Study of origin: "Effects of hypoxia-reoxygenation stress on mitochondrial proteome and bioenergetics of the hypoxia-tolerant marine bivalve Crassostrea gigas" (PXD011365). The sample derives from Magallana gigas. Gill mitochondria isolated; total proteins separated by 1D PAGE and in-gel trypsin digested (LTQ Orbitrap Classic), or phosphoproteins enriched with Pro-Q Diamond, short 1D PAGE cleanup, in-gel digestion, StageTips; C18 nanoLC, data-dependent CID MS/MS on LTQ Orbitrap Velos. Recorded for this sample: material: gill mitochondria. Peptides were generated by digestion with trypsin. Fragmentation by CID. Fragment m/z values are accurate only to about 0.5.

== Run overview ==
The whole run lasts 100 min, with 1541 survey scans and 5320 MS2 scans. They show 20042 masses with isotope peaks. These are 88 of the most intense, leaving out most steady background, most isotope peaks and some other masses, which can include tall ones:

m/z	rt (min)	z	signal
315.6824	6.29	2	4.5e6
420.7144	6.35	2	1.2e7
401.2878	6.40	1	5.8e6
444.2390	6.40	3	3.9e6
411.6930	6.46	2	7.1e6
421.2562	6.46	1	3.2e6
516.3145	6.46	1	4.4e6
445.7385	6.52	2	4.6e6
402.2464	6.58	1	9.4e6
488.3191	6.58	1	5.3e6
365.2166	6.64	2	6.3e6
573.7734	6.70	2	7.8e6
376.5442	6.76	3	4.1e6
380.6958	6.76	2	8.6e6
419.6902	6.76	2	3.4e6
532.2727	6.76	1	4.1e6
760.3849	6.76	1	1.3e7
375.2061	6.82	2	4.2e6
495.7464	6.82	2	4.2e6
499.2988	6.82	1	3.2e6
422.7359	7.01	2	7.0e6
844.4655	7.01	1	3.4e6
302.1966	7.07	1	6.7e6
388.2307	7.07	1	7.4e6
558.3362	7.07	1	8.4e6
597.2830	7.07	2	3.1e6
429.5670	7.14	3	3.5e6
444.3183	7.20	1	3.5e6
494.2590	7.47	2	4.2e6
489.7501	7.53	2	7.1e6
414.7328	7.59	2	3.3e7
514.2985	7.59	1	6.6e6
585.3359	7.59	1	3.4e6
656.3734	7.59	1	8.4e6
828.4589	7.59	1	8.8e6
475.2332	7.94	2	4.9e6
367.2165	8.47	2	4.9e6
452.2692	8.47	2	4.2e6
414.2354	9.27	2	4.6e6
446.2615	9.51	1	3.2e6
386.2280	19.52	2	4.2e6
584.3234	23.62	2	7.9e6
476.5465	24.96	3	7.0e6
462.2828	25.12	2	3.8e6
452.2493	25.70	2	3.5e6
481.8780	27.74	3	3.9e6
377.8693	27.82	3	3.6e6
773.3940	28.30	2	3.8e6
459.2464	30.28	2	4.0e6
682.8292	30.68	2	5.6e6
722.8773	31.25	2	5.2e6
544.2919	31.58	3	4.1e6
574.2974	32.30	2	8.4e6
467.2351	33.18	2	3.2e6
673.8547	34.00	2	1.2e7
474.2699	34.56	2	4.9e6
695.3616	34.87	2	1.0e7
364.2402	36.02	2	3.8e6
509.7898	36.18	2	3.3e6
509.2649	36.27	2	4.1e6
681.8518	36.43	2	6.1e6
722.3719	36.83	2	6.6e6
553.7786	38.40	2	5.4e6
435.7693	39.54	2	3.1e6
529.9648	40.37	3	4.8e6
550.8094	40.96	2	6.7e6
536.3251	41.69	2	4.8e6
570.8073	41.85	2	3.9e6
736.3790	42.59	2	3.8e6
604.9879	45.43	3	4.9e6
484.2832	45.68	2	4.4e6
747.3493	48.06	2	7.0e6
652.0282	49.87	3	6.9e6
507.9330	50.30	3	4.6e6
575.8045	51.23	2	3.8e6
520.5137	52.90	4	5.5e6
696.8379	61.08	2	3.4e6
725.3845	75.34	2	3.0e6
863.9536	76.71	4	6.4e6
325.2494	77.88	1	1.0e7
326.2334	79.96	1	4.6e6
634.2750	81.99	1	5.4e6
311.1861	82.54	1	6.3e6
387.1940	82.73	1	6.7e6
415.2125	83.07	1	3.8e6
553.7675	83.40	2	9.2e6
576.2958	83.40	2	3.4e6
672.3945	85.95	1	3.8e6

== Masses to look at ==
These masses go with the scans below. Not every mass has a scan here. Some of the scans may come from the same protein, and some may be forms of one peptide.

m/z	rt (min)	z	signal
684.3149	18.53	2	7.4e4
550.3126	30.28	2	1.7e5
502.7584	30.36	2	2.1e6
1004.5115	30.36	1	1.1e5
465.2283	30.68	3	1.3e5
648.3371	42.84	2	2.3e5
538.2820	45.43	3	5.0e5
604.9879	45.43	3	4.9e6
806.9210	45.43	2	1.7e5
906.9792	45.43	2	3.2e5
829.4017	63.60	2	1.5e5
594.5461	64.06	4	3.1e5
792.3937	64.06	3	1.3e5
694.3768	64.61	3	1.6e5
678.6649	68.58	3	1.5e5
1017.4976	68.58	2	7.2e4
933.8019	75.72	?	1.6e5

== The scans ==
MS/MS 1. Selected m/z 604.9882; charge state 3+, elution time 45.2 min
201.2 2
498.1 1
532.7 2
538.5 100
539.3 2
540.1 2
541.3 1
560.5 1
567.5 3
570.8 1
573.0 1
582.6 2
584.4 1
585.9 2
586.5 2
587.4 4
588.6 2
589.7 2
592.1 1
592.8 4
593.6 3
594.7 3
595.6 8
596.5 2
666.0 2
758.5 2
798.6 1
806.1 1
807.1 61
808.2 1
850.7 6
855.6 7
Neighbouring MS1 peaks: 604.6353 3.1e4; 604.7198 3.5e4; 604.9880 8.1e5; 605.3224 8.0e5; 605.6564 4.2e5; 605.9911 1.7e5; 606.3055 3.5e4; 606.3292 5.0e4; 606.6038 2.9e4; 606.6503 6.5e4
Possible identities:
1. ISPNAGEESVANIDKLR | 0.90
From: Succinate dehydrogenase [ubiquinone] flavoprotein subunit, mitochondrial (CGI_10022522, K1R115, Magallana gigas)
Fragment assignments: 538.5: y15+++; 540.1: b6; 567.5: y16+++; 666.0: y12++; 807.1: y15++; 850.7: y16++

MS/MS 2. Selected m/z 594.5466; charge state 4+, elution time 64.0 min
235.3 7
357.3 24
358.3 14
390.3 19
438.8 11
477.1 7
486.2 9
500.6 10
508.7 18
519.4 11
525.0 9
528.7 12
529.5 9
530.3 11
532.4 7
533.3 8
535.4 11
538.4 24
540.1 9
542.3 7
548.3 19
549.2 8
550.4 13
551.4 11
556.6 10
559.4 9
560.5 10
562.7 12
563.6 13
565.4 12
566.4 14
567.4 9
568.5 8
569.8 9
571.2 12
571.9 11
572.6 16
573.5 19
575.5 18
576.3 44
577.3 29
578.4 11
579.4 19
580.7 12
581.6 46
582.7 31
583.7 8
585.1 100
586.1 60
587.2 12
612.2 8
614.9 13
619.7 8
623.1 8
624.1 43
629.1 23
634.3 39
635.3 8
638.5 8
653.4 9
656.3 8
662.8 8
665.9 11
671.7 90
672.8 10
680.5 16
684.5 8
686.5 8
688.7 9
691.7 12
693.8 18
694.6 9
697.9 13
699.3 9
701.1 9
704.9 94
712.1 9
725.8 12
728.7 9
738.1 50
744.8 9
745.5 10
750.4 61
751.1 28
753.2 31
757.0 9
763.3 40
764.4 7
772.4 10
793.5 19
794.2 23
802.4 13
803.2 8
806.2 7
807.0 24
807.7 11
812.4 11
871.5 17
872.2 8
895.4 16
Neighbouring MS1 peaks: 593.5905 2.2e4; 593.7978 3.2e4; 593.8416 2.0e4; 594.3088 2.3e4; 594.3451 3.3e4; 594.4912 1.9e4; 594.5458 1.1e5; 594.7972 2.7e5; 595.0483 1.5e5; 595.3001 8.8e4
Possible identities:
1. AKGETVGEEDIEKIIEDESQR | 0.99
From: Anoctamin (A0A8W8JE65, Magallana gigas)
Fragment assignments: 390.3: y3; 519.4: y4; 565.4: b11++; 581.6: b16+++; 624.1: y10++; 634.3: y5; 635.3: y5 isotope; 662.8: b18+++; 680.5: y11++; 738.1: y12++; 750.4: b14++; 763.3: y6; 764.4: y6 isotope; 772.4: b8; 802.4: y13++; 807.0: b15++; 871.5: b16++; 895.4: y15++

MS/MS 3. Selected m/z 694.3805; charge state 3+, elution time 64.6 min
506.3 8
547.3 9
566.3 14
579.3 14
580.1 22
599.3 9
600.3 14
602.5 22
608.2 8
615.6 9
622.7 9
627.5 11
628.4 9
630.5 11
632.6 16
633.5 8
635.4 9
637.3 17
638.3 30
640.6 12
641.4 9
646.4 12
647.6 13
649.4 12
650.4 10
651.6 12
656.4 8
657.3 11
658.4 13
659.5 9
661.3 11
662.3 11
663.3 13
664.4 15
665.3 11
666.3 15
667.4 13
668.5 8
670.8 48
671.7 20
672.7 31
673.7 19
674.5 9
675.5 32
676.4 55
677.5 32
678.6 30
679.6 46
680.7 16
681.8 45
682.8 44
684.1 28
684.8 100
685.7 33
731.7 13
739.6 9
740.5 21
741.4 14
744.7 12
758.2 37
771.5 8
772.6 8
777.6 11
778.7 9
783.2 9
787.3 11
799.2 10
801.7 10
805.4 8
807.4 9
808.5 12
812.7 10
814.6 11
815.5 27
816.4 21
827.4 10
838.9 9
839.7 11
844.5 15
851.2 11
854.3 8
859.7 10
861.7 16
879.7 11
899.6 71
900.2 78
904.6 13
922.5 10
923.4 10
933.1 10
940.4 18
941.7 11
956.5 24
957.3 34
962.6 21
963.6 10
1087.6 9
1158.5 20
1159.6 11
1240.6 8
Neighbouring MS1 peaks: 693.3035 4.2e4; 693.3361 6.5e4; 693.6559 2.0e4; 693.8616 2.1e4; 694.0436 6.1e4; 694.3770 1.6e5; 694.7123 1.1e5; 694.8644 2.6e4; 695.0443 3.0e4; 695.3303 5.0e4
Possible identities:
1. APNPADIKDPVFNVQDIVK as its M+1 isotope | 0.98
From: beta-N-acetylhexosaminidase (A0A8W8JUC7, Magallana gigas)
Fragment assignments: 566.3: b6; 580.1: y10++; 602.5: y5; 638.3: y17+++; 670.8: y18+++; 679.6: b7; 680.7: b7 isotope; 758.2: y13++; 807.4: b8; 815.5: y7 or y14++; 851.2: y15++; 861.7: b16++; 899.6: y16++; 922.5: b9; 962.6: y8; 963.6: y8 isotope

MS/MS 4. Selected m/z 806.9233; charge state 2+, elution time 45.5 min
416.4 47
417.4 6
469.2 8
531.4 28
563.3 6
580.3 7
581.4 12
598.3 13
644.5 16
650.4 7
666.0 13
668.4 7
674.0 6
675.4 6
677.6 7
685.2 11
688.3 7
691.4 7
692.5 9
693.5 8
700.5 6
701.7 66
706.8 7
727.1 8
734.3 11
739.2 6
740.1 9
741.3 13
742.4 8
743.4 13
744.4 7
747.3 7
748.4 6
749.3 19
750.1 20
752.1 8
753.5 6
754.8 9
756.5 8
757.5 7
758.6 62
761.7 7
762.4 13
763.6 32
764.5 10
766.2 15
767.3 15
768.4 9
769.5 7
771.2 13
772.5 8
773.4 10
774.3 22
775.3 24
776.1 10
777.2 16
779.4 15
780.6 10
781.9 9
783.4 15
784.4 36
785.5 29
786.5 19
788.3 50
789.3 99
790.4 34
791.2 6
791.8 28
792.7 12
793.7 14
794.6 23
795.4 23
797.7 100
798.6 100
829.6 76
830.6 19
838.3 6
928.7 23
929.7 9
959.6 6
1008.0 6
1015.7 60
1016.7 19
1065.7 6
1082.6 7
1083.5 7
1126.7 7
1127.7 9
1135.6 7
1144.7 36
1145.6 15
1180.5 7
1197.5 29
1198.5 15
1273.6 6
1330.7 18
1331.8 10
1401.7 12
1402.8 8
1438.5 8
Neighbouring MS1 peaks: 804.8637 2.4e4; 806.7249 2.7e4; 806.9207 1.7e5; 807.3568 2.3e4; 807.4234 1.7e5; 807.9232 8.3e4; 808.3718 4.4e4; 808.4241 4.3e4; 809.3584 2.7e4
Possible identities:
1. PNAGEESVANIDKLR | 0.99
From: Succinate dehydrogenase [ubiquinone] flavoprotein subunit, mitochondrial (CGI_10022522, K1R115, Magallana gigas)
Fragment assignments: 416.4: y3; 417.4: y3 isotope; 469.2: b5; 531.4: y4; 580.3: b6-H2O; 581.4: b6-NH3; 598.3: b6; 644.5: y5; 666.0: y12++; 668.4: b7-NH3; 685.2: b7; 701.7: y13++; 758.6: y6 or y14++; 767.3: b8-NH3; 768.4: b8-NH3 isotope; 784.4: b8; 797.7: p-H2O++; 829.6: y7; 830.6: y7 isotope; 928.7: y8; 929.7: y8 isotope; 1015.7: y9; 1016.7: y9 isotope; 1065.7: b11-NH3; 1082.6: b11; 1126.7: y10-H2O; 1127.7: y10-NH3; 1144.7: y10; 1145.6: y10 isotope; 1180.5: b12-NH3; 1197.5: b12; 1198.5: b12 isotope; 1330.7: y12; 1331.8: y12 isotope; 1401.7: y13; 1402.8: y13 isotope

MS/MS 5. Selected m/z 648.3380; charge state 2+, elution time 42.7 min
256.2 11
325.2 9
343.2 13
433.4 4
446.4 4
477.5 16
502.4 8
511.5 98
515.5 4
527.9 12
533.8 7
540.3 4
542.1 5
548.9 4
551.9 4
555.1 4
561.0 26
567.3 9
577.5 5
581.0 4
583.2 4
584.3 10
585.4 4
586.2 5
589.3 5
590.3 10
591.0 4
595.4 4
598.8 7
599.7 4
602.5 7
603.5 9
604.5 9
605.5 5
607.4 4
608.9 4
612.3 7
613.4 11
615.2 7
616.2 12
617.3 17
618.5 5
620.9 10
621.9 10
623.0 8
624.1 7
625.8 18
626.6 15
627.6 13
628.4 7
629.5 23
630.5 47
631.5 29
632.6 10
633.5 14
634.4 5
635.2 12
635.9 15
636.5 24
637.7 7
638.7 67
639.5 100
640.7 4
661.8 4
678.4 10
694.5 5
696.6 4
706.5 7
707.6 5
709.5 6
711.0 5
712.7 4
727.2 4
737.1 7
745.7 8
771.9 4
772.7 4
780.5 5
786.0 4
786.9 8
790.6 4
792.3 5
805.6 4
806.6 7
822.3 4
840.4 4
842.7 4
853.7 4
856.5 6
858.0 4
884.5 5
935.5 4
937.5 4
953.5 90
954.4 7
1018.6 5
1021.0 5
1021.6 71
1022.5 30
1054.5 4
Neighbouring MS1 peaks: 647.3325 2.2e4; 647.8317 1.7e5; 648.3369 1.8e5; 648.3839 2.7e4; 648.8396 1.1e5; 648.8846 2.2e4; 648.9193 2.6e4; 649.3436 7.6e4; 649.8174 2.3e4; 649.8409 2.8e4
Possible identities:
1. AGLTPFAAAM(+15.99)TTK | 0.99
From: Ankyrin repeat and FYVE domain-containing protein 1 (CGI_10028246, K1QYV4, Magallana gigas)
Fragment assignments: 325.2: b4-H2O; 343.2: b4; 477.5: y9++; 527.9: y10++; 567.3: y5; 584.3: y11++; 639.5: p-H2O++; 709.5: y7; 856.5: y8; 935.5: y9-H2O; 953.5: y9; 954.4: y9 isotope; 1054.5: y10

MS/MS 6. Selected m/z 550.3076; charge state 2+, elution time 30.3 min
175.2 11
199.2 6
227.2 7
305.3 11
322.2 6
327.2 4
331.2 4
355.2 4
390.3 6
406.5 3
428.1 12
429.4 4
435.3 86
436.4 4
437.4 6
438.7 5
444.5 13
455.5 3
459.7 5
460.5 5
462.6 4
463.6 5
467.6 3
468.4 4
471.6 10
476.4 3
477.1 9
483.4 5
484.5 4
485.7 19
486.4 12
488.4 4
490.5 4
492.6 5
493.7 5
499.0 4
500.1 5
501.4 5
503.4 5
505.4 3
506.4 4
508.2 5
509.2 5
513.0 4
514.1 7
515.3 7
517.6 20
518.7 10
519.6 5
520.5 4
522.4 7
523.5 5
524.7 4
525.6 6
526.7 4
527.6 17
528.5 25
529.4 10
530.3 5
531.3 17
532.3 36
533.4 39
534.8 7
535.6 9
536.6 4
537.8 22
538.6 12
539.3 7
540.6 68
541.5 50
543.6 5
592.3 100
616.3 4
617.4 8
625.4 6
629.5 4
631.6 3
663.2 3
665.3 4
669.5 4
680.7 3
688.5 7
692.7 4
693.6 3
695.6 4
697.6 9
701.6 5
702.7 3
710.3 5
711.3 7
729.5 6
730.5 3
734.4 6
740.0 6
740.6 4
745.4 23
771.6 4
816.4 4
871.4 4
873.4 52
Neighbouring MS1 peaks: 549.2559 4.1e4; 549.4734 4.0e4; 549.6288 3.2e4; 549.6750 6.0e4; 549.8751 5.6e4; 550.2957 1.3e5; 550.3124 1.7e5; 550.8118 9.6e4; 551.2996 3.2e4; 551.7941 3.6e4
Possible identities:
1. LLGAGANINEK | 0.99
From: Ankyrin repeat and FYVE domain-containing protein 1 (CGI_10028246, K1QYV4, Magallana gigas)
Fragment assignments: 199.2: a2; 227.2: b2; 355.2: b4; 390.3: y3; 483.4: b6; 503.4: y4; 617.4: y5; 710.3: b8; 745.4: y7; 816.4: y8; 873.4: y9

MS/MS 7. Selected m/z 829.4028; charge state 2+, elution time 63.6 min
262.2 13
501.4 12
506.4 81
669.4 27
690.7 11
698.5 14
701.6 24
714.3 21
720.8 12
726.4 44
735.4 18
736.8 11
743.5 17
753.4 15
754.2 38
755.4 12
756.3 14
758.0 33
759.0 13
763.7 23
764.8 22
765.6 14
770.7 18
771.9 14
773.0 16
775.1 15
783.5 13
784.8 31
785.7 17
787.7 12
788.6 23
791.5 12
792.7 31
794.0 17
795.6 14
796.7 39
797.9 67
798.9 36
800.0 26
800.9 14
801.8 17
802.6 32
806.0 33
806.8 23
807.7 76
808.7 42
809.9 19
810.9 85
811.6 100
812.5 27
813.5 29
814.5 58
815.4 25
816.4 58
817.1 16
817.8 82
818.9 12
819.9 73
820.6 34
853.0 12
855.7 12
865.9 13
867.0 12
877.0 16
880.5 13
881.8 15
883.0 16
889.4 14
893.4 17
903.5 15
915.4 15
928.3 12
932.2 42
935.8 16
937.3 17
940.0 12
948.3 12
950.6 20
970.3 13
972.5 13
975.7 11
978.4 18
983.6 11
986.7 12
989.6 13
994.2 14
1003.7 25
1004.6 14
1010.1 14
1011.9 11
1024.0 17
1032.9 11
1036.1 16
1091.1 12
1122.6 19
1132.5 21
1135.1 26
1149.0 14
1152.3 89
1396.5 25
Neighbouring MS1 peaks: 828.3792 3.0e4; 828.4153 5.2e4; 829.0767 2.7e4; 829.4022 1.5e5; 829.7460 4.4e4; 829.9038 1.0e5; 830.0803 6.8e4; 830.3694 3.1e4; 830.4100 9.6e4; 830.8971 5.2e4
Possible identities:
1. AVIELENYGM(+31.99)PFSR | 0.90
From: Succinate dehydrogenase [ubiquinone] flavoprotein subunit, mitochondrial (CGI_10022522, K1R115, Magallana gigas)
Fragment assignments: 262.2: y2; 506.4: y4; 669.4: y5; 726.4: y6; 794.0: y13++; 820.6: p-H2O++; 889.4: y7; 972.5: b9-NH3; 989.6: b9; 1132.5: y9

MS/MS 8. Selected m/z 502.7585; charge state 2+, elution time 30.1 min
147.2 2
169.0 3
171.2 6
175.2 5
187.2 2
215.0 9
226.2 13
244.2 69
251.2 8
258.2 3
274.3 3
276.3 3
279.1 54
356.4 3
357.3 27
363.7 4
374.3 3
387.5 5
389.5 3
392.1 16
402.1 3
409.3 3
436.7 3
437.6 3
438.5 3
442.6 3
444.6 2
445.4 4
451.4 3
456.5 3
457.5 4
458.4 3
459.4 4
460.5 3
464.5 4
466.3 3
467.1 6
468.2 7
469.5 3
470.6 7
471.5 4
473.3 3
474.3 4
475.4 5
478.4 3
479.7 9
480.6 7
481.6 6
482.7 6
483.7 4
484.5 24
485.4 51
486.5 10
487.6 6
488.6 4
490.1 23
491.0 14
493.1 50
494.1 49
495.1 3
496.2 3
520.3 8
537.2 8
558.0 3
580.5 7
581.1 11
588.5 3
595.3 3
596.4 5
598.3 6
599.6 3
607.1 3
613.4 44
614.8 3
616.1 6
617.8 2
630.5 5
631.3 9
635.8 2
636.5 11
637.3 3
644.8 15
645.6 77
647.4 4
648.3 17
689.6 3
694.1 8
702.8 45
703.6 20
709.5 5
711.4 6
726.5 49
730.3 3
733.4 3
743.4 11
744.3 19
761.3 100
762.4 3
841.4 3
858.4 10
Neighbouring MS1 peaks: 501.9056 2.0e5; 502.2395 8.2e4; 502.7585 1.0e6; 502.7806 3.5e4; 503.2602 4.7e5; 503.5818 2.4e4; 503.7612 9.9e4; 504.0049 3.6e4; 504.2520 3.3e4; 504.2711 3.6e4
Possible identities:
1. DM(+31.99)IQQLPK | 0.90
From: ATP synthase subunit b (A0A8W8J0D1, Magallana gigas)
Fragment assignments: 147.2: y1; 226.2: y2-H2O; 244.2: y2; 279.1: b2; 357.3: y3; 392.1: b3; 485.4: y4; 486.5: y4 isotope; 520.3: b4; 596.4: y5-NH3; 613.4: y5; 631.3: b5-NH3; 648.3: b5; 726.5: y6; 743.4: b6-H2O; 744.3: b6-NH3; 761.3: b6; 762.4: b6 isotope; 841.4: b7-NH3; 858.4: b7

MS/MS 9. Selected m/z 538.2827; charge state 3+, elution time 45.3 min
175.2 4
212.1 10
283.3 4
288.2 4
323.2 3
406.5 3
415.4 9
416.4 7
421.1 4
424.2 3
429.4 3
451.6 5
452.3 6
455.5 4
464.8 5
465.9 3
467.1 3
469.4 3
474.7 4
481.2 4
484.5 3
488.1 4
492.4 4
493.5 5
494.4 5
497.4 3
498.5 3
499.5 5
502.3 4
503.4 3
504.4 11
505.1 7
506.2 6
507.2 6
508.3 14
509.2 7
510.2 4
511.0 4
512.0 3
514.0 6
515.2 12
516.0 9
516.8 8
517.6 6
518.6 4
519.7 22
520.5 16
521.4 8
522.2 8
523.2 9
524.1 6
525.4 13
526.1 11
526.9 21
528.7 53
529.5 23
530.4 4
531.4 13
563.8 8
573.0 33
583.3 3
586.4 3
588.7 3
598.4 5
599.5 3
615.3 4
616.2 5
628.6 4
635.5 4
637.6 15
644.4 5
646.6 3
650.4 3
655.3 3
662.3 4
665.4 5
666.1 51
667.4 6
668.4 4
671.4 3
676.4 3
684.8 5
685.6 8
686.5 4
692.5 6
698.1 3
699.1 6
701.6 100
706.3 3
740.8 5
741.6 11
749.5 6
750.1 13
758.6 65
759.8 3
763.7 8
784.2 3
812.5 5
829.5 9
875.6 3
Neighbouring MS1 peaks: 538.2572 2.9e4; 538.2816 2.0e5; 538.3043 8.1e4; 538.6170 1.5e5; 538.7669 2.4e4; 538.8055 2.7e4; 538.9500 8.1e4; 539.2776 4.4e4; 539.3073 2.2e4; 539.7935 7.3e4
Same neutral mass as scan 4, at another charge and at about the same time. Shared peaks include scan 4's b5, b6, y4, y5, y7, y12++ and y13++.
Possible identities:
1. PNAGEESVANIDKLR | 0.99
From: Succinate dehydrogenase [ubiquinone] flavoprotein subunit, mitochondrial (CGI_10022522, K1R115, Magallana gigas)
Fragment assignments: 175.2: y1; 212.1: b2; 283.3: b3; 288.2: y2; 415.4: y7++; 469.4: b5; 508.3: y9++; 531.4: y4; 573.0: y10++; 598.4: b6; 637.6: y11++; 644.4: y5; 666.1: y12++; 701.6: y13++; 741.6: y6-NH3; 758.6: y6 or y14++; 829.5: y7

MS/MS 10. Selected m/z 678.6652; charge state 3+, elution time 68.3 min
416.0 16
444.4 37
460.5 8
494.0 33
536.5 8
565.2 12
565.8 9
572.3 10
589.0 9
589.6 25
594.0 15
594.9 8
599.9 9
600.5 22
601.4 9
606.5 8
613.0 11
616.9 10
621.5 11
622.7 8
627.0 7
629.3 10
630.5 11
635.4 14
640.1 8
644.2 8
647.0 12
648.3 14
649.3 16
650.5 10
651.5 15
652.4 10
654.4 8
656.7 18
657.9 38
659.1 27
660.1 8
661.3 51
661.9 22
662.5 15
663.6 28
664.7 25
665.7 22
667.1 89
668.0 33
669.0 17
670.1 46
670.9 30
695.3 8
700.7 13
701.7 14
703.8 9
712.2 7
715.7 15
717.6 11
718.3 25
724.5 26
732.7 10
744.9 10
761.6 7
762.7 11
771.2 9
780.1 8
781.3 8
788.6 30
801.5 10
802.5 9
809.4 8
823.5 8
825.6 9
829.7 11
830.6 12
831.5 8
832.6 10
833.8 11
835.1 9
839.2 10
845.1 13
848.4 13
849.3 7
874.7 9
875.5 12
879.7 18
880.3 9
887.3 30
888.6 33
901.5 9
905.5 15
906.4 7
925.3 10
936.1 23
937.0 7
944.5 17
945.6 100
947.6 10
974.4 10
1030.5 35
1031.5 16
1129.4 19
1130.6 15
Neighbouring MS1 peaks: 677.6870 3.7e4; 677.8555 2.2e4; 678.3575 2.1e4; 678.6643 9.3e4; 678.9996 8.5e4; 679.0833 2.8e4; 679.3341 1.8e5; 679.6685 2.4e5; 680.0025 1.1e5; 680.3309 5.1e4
Possible identities:
1. APVFDELEEVGM(+15.99)TPEGGLK | 0.90
From: Uncharacterized protein (CGI_10021671, K1Q9W9, Magallana gigas)
Fragment assignments: 594.0: b11++; 667.1: b12++; 848.4: y8; 849.3: y8 isotope; 901.5: b8; 905.5: y9; 906.4: y9 isotope; 944.5: b18++; 1030.5: b9; 1031.5: b9 isotope; 1129.4: b10; 1130.6: b10 isotope

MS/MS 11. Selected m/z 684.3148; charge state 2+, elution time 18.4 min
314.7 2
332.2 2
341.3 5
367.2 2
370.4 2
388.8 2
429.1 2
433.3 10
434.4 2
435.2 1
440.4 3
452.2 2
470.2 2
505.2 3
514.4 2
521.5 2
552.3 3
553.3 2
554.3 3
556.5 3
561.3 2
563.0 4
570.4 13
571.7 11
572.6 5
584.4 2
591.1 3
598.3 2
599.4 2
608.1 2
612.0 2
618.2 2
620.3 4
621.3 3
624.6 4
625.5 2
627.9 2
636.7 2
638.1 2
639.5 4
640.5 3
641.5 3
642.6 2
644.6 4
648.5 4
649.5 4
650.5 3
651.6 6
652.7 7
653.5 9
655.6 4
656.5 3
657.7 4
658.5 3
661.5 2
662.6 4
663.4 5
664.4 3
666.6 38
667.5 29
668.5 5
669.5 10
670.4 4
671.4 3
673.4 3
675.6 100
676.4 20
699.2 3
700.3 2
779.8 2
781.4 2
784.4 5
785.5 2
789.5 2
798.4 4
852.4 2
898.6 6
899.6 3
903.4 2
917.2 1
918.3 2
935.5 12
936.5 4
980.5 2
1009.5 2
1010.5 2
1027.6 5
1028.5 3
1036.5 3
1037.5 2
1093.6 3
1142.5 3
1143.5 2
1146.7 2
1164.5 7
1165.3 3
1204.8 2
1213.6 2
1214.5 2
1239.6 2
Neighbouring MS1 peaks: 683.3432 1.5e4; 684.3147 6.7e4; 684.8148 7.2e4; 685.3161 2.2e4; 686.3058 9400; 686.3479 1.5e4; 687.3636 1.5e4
Possible identities: unidentified

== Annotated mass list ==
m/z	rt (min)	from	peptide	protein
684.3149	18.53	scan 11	no label	-
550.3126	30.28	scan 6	LLGAGANINEK	Ankyrin repeat and FYVE domain-containing protein 1 (K1QYV4)
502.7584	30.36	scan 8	DM(+31.99)IQQLPK	ATP synthase subunit b (A0A8W8J0D1)
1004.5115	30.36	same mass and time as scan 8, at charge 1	DM(+31.99)IQQLPK	ATP synthase subunit b (A0A8W8J0D1)
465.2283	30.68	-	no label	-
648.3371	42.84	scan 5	AGLTPFAAAM(+15.99)TTK	Ankyrin repeat and FYVE domain-containing protein 1 (K1QYV4)
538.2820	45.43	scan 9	PNAGEESVANIDKLR	Succinate dehydrogenase [ubiquinone] flavoprotein subunit, mitochondrial (K1R115)
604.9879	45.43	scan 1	ISPNAGEESVANIDKLR	Succinate dehydrogenase [ubiquinone] flavoprotein subunit, mitochondrial (K1R115)
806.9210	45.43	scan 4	PNAGEESVANIDKLR	Succinate dehydrogenase [ubiquinone] flavoprotein subunit, mitochondrial (K1R115)
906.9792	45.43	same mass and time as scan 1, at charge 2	ISPNAGEESVANIDKLR	Succinate dehydrogenase [ubiquinone] flavoprotein subunit, mitochondrial (K1R115)
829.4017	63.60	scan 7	AVIELENYGM(+31.99)PFSR	Succinate dehydrogenase [ubiquinone] flavoprotein subunit, mitochondrial (K1R115)
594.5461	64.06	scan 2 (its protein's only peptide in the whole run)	AKGETVGEEDIEKIIEDESQR	Anoctamin (A0A8W8JE65) (rests on one peptide)
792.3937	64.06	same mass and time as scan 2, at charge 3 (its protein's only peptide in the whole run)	AKGETVGEEDIEKIIEDESQR	Anoctamin (A0A8W8JE65) (rests on one peptide)
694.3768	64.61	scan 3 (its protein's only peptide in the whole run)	APNPADIKDPVFNVQDIVK as its M+1 isotope	beta-N-acetylhexosaminidase (A0A8W8JUC7) (rests on one peptide)
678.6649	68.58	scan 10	APVFDELEEVGM(+15.99)TPEGGLK	Uncharacterized protein (K1Q9W9)
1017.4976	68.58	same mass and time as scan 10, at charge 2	APVFDELEEVGM(+15.99)TPEGGLK	Uncharacterized protein (K1Q9W9)
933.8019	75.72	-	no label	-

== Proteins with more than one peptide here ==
- Scans 1, 4, 7 and 9: 3 peptides of Succinate dehydrogenase [ubiquinone] flavoprotein subunit, mitochondrial (CGI_10022522, K1R115, Magallana gigas). These scans cover residues 281-294 and 616-632 of its 771 residues.
- Scans 5 and 6: 2 peptides of Ankyrin repeat and FYVE domain-containing protein 1 (CGI_10028246, K1QYV4, Magallana gigas). These scans cover residues 594-604 and 822-834 of its 1155 residues.